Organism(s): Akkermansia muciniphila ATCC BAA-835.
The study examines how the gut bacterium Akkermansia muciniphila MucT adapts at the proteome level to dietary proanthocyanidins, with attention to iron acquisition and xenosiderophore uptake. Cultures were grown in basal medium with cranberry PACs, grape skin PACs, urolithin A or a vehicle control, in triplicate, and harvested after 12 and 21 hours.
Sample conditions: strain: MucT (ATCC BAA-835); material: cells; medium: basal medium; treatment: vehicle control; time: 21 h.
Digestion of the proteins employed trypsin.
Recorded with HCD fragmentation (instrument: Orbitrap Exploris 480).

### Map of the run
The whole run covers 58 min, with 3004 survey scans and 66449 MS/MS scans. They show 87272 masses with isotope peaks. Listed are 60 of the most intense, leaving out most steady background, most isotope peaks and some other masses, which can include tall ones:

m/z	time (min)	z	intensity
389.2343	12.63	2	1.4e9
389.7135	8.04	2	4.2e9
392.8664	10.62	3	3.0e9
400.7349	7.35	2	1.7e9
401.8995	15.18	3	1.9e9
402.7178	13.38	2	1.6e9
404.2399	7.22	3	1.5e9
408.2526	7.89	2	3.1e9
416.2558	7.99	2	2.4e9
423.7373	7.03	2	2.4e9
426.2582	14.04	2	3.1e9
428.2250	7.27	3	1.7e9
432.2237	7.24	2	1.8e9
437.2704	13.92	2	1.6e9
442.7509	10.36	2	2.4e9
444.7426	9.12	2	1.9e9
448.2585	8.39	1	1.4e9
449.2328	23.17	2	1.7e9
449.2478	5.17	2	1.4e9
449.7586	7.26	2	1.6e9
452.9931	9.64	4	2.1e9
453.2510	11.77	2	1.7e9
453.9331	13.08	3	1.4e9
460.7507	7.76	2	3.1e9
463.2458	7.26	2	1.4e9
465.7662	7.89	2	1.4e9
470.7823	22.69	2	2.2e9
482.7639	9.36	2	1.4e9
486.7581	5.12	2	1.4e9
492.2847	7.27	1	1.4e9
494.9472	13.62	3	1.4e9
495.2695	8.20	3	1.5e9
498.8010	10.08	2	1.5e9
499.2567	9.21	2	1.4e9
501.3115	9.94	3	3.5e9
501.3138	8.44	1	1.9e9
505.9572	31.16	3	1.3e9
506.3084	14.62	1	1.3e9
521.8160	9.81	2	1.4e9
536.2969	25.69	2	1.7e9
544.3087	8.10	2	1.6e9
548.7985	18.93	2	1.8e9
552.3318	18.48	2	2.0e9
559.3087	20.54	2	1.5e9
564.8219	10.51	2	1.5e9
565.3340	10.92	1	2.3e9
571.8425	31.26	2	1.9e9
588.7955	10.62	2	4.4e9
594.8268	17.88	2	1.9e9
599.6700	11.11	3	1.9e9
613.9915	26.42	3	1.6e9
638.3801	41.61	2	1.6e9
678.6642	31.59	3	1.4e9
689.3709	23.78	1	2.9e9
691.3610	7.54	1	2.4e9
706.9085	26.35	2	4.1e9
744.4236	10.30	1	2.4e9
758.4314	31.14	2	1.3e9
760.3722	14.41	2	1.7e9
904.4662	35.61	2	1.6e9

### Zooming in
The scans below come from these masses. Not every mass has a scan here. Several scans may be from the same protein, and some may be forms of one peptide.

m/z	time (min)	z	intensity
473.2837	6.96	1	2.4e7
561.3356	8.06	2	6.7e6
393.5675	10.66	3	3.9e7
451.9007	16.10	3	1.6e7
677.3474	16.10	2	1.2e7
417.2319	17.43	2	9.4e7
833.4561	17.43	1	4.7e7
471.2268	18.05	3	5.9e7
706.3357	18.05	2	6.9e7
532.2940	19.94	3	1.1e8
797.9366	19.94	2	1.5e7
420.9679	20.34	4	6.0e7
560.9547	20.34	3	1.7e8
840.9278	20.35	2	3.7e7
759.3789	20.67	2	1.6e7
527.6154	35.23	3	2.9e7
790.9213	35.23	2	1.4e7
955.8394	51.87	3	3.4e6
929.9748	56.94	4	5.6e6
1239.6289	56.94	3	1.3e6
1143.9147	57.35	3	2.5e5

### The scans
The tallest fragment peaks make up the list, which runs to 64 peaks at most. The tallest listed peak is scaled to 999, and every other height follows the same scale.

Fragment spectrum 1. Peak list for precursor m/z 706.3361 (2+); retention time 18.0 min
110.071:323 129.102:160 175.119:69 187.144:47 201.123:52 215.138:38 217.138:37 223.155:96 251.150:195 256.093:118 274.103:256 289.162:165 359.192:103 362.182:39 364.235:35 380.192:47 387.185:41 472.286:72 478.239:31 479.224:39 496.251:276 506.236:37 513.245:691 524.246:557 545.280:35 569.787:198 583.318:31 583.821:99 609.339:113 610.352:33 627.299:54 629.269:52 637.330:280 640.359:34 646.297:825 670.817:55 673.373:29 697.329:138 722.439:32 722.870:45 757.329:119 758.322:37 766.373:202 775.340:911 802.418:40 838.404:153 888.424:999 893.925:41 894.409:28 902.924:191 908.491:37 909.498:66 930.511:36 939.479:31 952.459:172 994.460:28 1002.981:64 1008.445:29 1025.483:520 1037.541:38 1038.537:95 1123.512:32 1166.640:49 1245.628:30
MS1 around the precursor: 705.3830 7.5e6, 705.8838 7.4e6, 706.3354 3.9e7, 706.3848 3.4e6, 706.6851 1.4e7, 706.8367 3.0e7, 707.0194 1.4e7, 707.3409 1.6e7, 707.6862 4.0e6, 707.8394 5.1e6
Ion assignments:
mz,ion
110.071,Imm-H
175.119,y1
223.155,internal-IH-CO
251.150,internal-IH
256.093,b3-H2O
274.103,b3
289.162,y2
359.192,a4
362.182,internal-HIE-H2O
364.235,internal-IHI
380.192,internal-HIE
387.185,b4
496.251,a5
506.236,b5-H2O
513.245,y8^2+
524.246,b5
569.787,y9^2+
609.339,a6
627.299,y10^2+
629.269,y5-NH3
637.330,b6
646.297,y5
670.817,y11^2+
697.329,precursor-H2O^2+
757.329,y6-H2O
766.373,b7
775.340,y6
888.424,y7
994.460,b9
1025.483,y8
1123.512,b10
Peptide call: ASDIHIEPMENR (confident)
Protein: Type II secretion system protein E (Amuc_1586, B2ULL9)
Likely co-fragmented peptide: LTVECQAQWEKEKGQNAR/3 at m/z 706.68, with b2 215.138, y5 545.280, y6 673.373, y7 802.418, y8 930.511, y10 1245.628

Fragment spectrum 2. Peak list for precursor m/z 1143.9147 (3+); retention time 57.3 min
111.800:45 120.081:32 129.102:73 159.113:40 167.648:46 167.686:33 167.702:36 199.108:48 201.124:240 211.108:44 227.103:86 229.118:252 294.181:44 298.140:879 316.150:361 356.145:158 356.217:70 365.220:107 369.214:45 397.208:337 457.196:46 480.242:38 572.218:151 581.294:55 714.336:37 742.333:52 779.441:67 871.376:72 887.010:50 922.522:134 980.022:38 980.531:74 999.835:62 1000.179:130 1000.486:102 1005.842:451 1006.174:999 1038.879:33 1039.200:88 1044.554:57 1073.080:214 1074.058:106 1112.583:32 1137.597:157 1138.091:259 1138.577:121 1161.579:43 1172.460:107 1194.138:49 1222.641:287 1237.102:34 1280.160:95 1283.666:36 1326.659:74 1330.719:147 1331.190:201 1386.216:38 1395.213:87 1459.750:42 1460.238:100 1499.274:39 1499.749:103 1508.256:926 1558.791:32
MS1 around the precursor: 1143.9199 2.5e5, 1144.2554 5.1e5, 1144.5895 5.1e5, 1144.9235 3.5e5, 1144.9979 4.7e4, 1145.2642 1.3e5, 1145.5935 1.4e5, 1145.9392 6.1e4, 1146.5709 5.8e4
Ion assignments:
mz,ion
120.081,Imm-F
129.102,y1-H2O
199.108,internal-PE-CO
201.124,a2
211.108,b2-H2O
227.103,internal-PE
229.118,b2
294.181,y2
298.140,b3-H2O
316.150,b3
356.145,internal-PEE
365.220,y3
397.208,b4-H2O
457.196,internal-PEET
480.242,y4
572.218,internal-PEETD
581.294,y5
887.010,y15^2+
922.522,y16^2+
980.022,y17^2+
980.531,y17^2+ isotope
1044.554,y18^2+
1073.080,y19^2+
1137.597,y20^2+
1138.091,y20^2+ isotope
1194.138,y21^2+
1222.641,y22^2+
1280.160,y23^2+
1386.216,y25-H2O^2+
1395.213,y25^2+
1459.750,y26^2+
1499.274,y27-H2O^2+
1499.749,y27-NH3^2+
1508.256,y27^2+
Peptide call: DLSVPEETDGLEGEDAPIIRLVQQMLTDAFK (confident)
Protein: Type II secretion system protein E (Amuc_1586, B2ULL9)

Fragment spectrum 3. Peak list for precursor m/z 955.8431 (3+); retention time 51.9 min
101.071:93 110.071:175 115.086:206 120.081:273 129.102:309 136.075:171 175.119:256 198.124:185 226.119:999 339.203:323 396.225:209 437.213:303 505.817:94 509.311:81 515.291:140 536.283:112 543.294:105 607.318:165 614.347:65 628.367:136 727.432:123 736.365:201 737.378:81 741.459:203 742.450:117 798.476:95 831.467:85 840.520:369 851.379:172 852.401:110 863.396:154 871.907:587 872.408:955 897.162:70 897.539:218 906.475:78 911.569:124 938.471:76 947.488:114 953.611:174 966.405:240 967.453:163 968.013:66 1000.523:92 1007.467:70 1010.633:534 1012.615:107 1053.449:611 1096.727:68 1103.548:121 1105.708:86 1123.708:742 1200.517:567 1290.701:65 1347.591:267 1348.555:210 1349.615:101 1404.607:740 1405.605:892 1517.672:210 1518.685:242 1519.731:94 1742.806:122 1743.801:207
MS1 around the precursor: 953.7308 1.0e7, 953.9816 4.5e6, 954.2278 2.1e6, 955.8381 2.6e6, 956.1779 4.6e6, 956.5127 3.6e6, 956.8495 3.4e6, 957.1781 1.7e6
Ion assignments:
mz,ion
101.071,Imm-Q
120.081,Imm-F
175.119,y1
198.124,internal-PQ-CO
226.119,internal-PQ
339.203,internal-LPQ
396.225,internal-GLPQ
437.213,y3
505.817,b10^2+
536.283,y4
543.294,internal-PQLGF
607.318,y5
628.367,b6
736.365,y6
741.459,b7
840.520,b8
851.379,y7
863.396,y15-NH3^2+
871.907,y15^2+
872.408,y15^2+ isotope
953.611,b9
966.405,y8
1010.633,b10
1053.449,y9
1105.708,b11-H2O
1123.708,b11
1200.517,y10
1347.591,y11
1404.607,y12
1405.605,y12 isotope
1517.672,y13
1518.685,y13 isotope
1742.806,y15
1743.801,y15 isotope
Peptide call: ILDKSALVLGLPQLGFFSDDEAVFDR (confident)
Protein: Type II secretion system protein E (Amuc_1586, B2ULL9)

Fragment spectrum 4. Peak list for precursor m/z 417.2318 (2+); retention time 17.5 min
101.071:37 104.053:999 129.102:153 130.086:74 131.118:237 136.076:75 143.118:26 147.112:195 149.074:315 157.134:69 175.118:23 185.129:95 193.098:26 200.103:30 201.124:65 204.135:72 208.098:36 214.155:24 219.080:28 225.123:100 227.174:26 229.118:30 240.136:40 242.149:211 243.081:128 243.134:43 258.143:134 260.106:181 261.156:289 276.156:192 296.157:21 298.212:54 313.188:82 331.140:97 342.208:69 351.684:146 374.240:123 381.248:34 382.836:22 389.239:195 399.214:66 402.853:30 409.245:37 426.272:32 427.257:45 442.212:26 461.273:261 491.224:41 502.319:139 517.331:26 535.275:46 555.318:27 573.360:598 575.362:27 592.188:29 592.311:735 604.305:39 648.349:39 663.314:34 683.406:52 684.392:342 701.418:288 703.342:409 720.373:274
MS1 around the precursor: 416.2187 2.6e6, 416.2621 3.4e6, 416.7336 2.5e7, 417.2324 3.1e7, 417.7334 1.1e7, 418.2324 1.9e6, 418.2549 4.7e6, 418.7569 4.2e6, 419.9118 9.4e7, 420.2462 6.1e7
Ion assignments:
mz,ion
101.071,Imm-Q
104.053,Imm-M
129.102,y1-H2O
130.086,y1-NH3
147.112,y1
201.124,internal-SI
204.135,y2
214.155,a2
219.080,internal-MS
225.123,b2-NH3
240.136,internal-SIG-H2O
242.149,b2
258.143,internal-SIG
260.106,internal-QM
261.156,y3
351.684,y7-H2O^2+
374.240,y4
442.212,b4-H2O
461.273,y5
592.311,y6
703.342,y7-NH3
720.373,y7
Peptide call: IQMSIGGK (confident)
Protein: Type II secretion system protein E (Amuc_1586, B2ULL9)

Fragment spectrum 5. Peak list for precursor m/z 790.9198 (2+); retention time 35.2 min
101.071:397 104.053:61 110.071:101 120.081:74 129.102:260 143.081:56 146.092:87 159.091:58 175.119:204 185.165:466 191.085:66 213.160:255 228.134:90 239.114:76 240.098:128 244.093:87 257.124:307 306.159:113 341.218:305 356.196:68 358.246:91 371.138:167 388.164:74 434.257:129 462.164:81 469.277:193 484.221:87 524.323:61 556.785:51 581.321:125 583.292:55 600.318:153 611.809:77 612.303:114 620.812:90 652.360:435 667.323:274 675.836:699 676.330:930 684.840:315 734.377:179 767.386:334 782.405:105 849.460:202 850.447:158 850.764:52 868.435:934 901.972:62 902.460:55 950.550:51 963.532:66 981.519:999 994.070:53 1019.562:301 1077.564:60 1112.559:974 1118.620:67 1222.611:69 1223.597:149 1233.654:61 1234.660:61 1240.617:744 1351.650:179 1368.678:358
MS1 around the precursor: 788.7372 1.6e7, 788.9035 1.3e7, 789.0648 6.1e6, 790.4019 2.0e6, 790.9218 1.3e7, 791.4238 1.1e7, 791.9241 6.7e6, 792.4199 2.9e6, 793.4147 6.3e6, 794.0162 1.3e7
Ion assignments:
mz,ion
101.071,Imm-Q
104.053,Imm-M
120.081,Imm-F
175.119,y1
185.165,a2
213.160,b2
228.134,internal-VQ
257.124,internal-QQ
306.159,y2
341.218,b3
388.164,internal-QQM
434.257,y3
469.277,b4
556.785,y9^2+
581.321,y4
583.292,b5-NH3
600.318,b5
611.809,y10-H2O^2+
612.303,y10-NH3^2+
620.812,y10^2+
652.360,y5
675.836,y11-H2O^2+
676.330,y11-NH3^2+
684.840,y11^2+
734.377,y12^2+
767.386,y6
782.405,precursor-NH3^2+
868.435,y7
981.519,y8
1112.559,y9
1222.611,y10-H2O
1223.597,y10-NH3
1240.617,y10
1351.650,y11-NH3
1368.678,y11
Peptide call: LVQQMLTDAFKMR (confident)
Protein: Type II secretion system protein E (Amuc_1586, B2ULL9)
Likely co-fragmented peptide: SMQDVGLGYLNLNR/2 at m/z 790.40, with b4 462.164, y7 849.460, y9 1019.562, y11 1233.654

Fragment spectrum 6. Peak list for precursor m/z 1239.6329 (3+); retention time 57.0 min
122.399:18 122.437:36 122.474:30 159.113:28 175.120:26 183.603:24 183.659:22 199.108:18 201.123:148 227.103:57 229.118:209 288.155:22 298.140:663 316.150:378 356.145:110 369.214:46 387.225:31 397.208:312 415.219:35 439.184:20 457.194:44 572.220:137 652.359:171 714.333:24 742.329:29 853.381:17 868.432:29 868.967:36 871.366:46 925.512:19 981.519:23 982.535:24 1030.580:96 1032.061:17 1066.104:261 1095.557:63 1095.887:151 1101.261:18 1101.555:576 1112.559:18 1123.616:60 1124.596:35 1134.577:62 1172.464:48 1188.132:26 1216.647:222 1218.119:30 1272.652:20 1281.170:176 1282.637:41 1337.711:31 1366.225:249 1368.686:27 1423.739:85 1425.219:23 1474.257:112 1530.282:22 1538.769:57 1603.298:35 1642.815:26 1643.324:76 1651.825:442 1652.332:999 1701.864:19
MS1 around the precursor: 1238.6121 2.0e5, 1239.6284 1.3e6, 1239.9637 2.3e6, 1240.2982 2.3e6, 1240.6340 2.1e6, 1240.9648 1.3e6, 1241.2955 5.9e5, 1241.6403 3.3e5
Against scan 2, this peptide measures about 287.15 Da heavier. Recurring here: scan 2's b2 and b3. Shifted by that mass, divided by the ion's charge: scan 2's y3 to 652.359 (y5 here), y5 to 868.432 (y7 here), y15^2+ to 1030.580 (y17^2+ here), y16^2+ to 1066.104 (y18^2+ here), y17^2+ to 1123.616 (y19^2+ here).
Ion assignments:
mz,ion
175.120,y1
199.108,internal-PE-CO
201.123,a2
227.103,internal-PE
229.118,b2
288.155,a3
298.140,b3-H2O
316.150,b3
356.145,internal-PEE
387.225,a4
397.208,b4-H2O
415.219,b4
457.194,internal-PEET
572.220,internal-PEETD
652.359,y5
868.432,y7
868.967,y14^2+
925.512,y15^2+
981.519,y8
1030.580,y17^2+
1066.104,y18^2+
1112.559,y9
1123.616,y19^2+
1134.577,y30^3+
1188.132,y20^2+
1216.647,y21^2+
1272.652,y22-NH3^2+
1281.170,y22^2+
1337.711,y23^2+
1366.225,y24^2+
1368.686,y11
1423.739,y25^2+
1425.219,b26^2+
1474.257,y26^2+
1530.282,y27-NH3^2+
1538.769,y27^2+
1603.298,y28^2+
1642.815,y29-H2O^2+
1643.324,y29-NH3^2+
1651.825,y29^2+
1652.332,y29^2+ isotope
Peptide call: DLSVPEETDGLEGEDAPIIRLVQQMLTDAFKMR (probable)
Protein: Type II secretion system protein E (Amuc_1586, B2ULL9)

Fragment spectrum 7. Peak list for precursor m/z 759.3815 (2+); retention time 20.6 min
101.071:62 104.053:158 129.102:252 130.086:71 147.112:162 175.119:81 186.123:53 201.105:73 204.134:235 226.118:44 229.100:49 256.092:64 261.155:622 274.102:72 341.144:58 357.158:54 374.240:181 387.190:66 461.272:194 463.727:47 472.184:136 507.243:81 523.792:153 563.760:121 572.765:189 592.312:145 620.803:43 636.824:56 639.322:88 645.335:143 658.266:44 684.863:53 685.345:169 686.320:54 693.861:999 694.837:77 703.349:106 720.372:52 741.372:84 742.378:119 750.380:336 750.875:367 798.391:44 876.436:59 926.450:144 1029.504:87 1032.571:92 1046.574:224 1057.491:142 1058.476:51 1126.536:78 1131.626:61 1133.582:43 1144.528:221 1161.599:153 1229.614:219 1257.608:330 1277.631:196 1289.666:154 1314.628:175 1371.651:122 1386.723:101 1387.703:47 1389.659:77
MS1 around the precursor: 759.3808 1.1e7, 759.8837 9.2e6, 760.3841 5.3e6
Compared with scan 4, this peptide measures about 684.30 Da heavier. Shared peaks include that scan's y1, y2, y3, y4, y5, y6 and y7. Shifted by that mass: scan 4's b2 to 926.450 (b8 here).
Ion assignments:
mz,ion
101.071,Imm-Q
104.053,Imm-M
129.102,y1-H2O
130.086,y1-NH3
147.112,y1
186.123,y2-H2O
201.105,a2
204.134,y2
226.118,internal-PQ
229.100,b2
261.155,y3
341.144,internal-PQD
357.158,b3
374.240,y4
461.272,y5
463.727,b8^2+
472.184,b4
523.792,y10^2+
563.760,b10-H2O^2+
572.765,b10^2+
592.312,y6
636.824,y12-NH3^2+
645.335,y12^2+
685.345,y13-NH3^2+
693.861,y13^2+
703.349,y7-NH3
720.372,y7
750.380,precursor-H2O^2+
750.875,precursor-NH3^2+
798.391,b7
926.450,b8
1046.574,y10
1057.491,b9
1144.528,b10
1161.599,y11
1229.614,a11
1257.608,b11
1289.666,y12
1314.628,b12
1371.651,b13
1386.723,y13
Peptide call: MPQDGRIQMSIGGK (confident)
Protein: Type II secretion system protein E (Amuc_1586, B2ULL9)

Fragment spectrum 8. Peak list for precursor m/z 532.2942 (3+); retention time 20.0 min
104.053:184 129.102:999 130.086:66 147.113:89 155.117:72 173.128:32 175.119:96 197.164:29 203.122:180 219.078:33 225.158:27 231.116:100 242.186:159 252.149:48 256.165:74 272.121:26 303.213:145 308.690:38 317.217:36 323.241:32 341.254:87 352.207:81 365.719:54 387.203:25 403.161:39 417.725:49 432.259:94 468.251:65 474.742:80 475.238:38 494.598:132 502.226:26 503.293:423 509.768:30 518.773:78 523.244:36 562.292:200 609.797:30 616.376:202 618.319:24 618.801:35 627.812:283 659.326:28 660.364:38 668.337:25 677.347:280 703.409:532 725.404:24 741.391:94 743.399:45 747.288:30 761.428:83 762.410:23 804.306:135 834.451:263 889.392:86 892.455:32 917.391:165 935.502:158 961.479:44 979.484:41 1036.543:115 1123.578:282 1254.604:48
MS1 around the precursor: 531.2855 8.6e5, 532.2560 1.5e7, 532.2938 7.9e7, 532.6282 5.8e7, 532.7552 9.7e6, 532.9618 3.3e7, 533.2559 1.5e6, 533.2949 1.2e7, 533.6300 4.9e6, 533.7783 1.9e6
Ion assignments:
mz,ion
104.053,Imm-M
175.119,y1
203.122,internal-VM-CO
219.078,internal-MS
225.158,b2-NH3
231.116,internal-VM
242.186,b2
252.149,y4^2+
303.213,y2
308.690,y5^2+
323.241,b3-H2O
341.254,b3
352.207,y6^2+
417.725,y7^2+
432.259,y3
468.251,y8^2+
494.598,y13^3+
503.293,y4
509.768,y9-H2O^2+
518.773,y9^2+
562.292,y10^2+
616.376,y5
618.801,y11-H2O^2+
627.812,y11^2+
660.364,b6
668.337,y12-H2O^2+
677.347,y12^2+
703.409,y6
741.391,y13^2+
743.399,b7-H2O
761.428,b7
834.451,y7
892.455,b8
935.502,y8
961.479,b9-H2O
979.484,b9
1036.543,y9
1123.578,y10
1254.604,y11
Peptide call: LKVMSTTMSIAEKR (confident)
Protein: Type II secretion system protein E (Amuc_1586, B2ULL9)
Likely co-fragmented peptide: DCDRAWGLK/2 at m/z 532.25, with y1 147.113, y3 317.217, b6 747.288, b7 804.306, b8 917.391

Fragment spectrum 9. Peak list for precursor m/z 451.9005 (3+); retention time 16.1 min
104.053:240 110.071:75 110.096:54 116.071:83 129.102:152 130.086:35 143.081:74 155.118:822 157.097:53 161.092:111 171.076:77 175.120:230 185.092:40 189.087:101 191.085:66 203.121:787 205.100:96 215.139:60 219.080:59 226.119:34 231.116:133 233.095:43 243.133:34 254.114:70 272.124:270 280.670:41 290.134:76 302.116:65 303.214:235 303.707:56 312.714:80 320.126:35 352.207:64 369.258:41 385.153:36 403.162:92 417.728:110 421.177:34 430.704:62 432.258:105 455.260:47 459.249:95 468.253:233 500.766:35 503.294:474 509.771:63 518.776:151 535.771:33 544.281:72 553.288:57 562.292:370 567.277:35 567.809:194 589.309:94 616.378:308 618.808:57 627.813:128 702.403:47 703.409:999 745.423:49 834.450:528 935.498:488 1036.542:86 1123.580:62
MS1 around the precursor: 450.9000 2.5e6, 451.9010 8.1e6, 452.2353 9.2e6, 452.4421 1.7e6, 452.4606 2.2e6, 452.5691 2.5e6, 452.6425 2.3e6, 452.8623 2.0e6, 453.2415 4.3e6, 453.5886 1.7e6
Against scan 8, this peptide measures about 241.18 Da lighter. Shared peaks include that scan's y7^2+, y8, y8^2+, y9, y9^2+, y10, y10^2+ and y11^2+.
Ion assignments:
mz,ion
104.053,Imm-M
161.092,internal-ST-CO
171.076,internal-ST-H2O
175.120,y1
189.087,internal-ST
191.085,internal-MS-CO
203.121,a2
205.100,internal-TM-CO
219.080,internal-MS
231.116,b2
233.095,internal-TM
272.124,internal-STT-H2O
290.134,internal-STT
302.116,internal-MST-H2O
303.214,y2
320.126,internal-MST
352.207,y6^2+
417.728,y7^2+
421.177,internal-MSTT
432.258,y3
459.249,y8-H2O^2+
468.253,y8^2+
503.294,y4
509.771,y9-H2O^2+
518.776,y9^2+
553.288,y10-H2O^2+
562.292,y10^2+
616.378,y5
618.808,y11-H2O^2+
627.813,y11^2+
703.409,y6
834.450,y7
935.498,y8
1036.542,y9
1123.580,y10
Peptide call: VMSTTMSIAEKR (confident)
Protein: Type II secretion system protein E (Amuc_1586, B2ULL9)

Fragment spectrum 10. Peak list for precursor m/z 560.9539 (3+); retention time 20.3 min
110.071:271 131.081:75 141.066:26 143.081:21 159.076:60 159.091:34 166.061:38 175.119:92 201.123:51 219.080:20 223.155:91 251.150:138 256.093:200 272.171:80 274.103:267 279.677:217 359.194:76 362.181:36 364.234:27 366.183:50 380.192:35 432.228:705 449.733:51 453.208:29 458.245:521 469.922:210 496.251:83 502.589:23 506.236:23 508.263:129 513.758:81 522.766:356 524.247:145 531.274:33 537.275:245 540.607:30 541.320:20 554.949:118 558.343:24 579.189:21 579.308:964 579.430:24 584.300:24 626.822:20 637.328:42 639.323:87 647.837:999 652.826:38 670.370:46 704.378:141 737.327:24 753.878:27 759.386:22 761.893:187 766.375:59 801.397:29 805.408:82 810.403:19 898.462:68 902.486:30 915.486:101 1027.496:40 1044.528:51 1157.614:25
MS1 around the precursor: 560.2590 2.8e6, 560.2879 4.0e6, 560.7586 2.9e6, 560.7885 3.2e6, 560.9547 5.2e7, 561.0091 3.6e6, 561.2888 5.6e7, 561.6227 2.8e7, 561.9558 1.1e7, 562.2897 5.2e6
Against scan 1, this peptide measures about 269.18 Da heavier. The peaks in common include that scan's b3, b5, b6, b7 and y1. Shifted by that mass, divided by the ion's charge: scan 1's y2 to 558.343 (y4 here), y5 to 915.486 (y7 here), y6 to 1044.528 (y8 here), y7 to 1157.614 (y9 here), y8^2+ to 647.837 (y10^2+ here).
Ion assignments:
mz,ion
110.071,Imm-H
131.081,a2
141.066,b2-H2O
159.076,b2
175.119,y1
223.155,internal-IH-CO
251.150,internal-IH
256.093,b3-H2O
274.103,b3
279.677,y4^2+
362.181,internal-HIE-H2O
364.234,internal-IHI
380.192,internal-HIE
449.733,y7-NH3^2+
453.208,internal-SDIH
458.245,y7^2+
469.922,y11^3+
496.251,a5
506.236,b5-H2O
508.263,y12^3+
513.758,y8-H2O^2+
522.766,y8^2+
524.247,b5
537.275,y13^3+
541.320,y4-NH3
554.949,precursor-H2O^3+
558.343,y4
579.308,y9^2+
637.328,b6
639.323,y10-NH3^2+
647.837,y10^2+
670.370,y5-NH3
704.378,y11^2+
753.878,b13^2+
761.893,y12^2+
766.375,b7
801.397,y6-NH3
805.408,y13^2+
898.462,y7-NH3
915.486,y7
1027.496,y8-NH3
1044.528,y8
1157.614,y9
Peptide call: ASDIHIEPMENRLR (confident)
Protein: Type II secretion system protein E (Amuc_1586, B2ULL9)

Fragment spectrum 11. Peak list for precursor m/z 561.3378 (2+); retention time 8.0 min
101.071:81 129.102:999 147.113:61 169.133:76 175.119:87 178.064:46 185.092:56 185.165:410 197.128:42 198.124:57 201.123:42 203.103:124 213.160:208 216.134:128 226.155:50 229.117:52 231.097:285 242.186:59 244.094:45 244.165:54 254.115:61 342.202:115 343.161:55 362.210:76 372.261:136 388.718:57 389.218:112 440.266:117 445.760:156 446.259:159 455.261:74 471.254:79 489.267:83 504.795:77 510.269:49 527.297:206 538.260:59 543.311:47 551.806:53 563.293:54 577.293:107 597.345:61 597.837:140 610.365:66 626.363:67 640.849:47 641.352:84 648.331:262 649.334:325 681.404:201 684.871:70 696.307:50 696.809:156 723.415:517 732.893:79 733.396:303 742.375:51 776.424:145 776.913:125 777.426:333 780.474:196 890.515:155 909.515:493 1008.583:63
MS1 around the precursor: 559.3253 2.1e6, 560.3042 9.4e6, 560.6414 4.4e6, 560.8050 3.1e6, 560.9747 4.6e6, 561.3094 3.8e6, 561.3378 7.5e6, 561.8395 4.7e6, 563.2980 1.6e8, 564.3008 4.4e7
Ion assignments:
mz,ion
129.102,y1-H2O
147.113,y1
185.165,a2
213.160,b2
342.202,b3
372.261,y3
446.259,y8-H2O^2+
455.261,y8^2+
504.795,y9^2+
610.365,y5
681.404,y6
780.474,y7
909.515,y8
1008.583,y9
Peptide call: LVEVATHPKK (confident)
Protein: Type II secretion system protein E (Amuc_1586, B2ULL9)

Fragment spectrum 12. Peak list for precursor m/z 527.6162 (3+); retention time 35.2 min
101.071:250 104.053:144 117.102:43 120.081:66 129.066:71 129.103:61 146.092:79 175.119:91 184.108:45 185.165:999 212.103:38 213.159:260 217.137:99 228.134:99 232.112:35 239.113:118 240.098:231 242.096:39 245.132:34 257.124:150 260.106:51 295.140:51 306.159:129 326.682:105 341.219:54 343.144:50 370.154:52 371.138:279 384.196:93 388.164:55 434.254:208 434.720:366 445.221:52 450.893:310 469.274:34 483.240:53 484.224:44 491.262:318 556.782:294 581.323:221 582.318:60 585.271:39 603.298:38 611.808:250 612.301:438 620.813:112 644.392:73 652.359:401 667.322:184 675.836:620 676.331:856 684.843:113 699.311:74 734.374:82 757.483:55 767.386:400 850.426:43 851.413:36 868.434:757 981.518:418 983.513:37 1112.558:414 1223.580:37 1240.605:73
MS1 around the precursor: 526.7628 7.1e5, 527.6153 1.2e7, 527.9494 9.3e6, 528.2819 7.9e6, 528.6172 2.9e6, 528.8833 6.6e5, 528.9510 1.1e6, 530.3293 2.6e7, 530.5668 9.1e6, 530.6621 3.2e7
Same neutral mass as scan 5, at another charge and at about the same time. Shared peaks include that scan's y7, y8, y9, y9^2+, y10, y10^2+, y11^2+ and y12^2+.
Ion assignments:
mz,ion
101.071,Imm-Q
104.053,Imm-M
120.081,Imm-F
175.119,y1
185.165,a2
213.159,b2
217.137,internal-ML-CO
228.134,internal-VQ
232.112,internal-QM-CO
245.132,internal-ML
257.124,internal-QQ
260.106,internal-QM
306.159,y2
326.682,y5^2+
341.219,b3
384.196,y6^2+
388.164,internal-QQM
434.254,y3
434.720,y7^2+
469.274,b4
491.262,y8^2+
556.782,y9^2+
581.323,y4
611.808,y10-H2O^2+
612.301,y10-NH3^2+
620.813,y10^2+
652.359,y5
675.836,y11-H2O^2+
676.331,y11-NH3^2+
684.843,y11^2+
734.374,y12^2+
767.386,y6
850.426,y7-H2O
851.413,y7-NH3
868.434,y7
981.518,y8
1112.558,y9
1223.580,y10-NH3
1240.605,y10
Peptide call: LVQQMLTDAFKMR (confident)
Protein: Type II secretion system protein E (Amuc_1586, B2ULL9)

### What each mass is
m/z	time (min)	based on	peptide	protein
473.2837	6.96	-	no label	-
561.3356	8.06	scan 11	LVEVATHPKK	Type II secretion system protein E (B2ULL9)
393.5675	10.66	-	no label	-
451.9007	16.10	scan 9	VMSTTMSIAEKR	Type II secretion system protein E (B2ULL9)
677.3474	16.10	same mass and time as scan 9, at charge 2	VMSTTMSIAEKR	Type II secretion system protein E (B2ULL9)
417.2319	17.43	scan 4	IQMSIGGK	Type II secretion system protein E (B2ULL9)
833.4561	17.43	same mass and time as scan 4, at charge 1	IQMSIGGK	Type II secretion system protein E (B2ULL9)
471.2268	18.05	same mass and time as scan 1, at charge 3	ASDIHIEPMENR	Type II secretion system protein E (B2ULL9)
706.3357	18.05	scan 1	ASDIHIEPMENR	Type II secretion system protein E (B2ULL9)
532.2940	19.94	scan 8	LKVMSTTMSIAEKR	Type II secretion system protein E (B2ULL9)
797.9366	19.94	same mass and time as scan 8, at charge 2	LKVMSTTMSIAEKR	Type II secretion system protein E (B2ULL9)
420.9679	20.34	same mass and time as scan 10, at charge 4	ASDIHIEPMENRLR	Type II secretion system protein E (B2ULL9)
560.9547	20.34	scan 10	ASDIHIEPMENRLR	Type II secretion system protein E (B2ULL9)
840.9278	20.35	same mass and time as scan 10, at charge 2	ASDIHIEPMENRLR	Type II secretion system protein E (B2ULL9)
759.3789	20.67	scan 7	MPQDGRIQMSIGGK	Type II secretion system protein E (B2ULL9)
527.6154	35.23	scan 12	LVQQMLTDAFKMR	Type II secretion system protein E (B2ULL9)
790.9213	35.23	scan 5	LVQQMLTDAFKMR	Type II secretion system protein E (B2ULL9)
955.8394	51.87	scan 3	ILDKSALVLGLPQLGFFSDDEAVFDR	Type II secretion system protein E (B2ULL9)
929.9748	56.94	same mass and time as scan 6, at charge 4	DLSVPEETDGLEGEDAPIIRLVQQMLTDAFKMR	Type II secretion system protein E (B2ULL9)
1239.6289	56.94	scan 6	DLSVPEETDGLEGEDAPIIRLVQQMLTDAFKMR	Type II secretion system protein E (B2ULL9)
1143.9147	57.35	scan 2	DLSVPEETDGLEGEDAPIIRLVQQMLTDAFK	Type II secretion system protein E (B2ULL9)

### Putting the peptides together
- Scans 1, 2, 3, 4, 5, 6, 7, 8, 9, 10, 11 and 12: 11 peptides of Type II secretion system protein E (Amuc_1586, B2ULL9). These scans cover residues 143-189, 198-207, 216-243 and 264-289 of its 546 residues.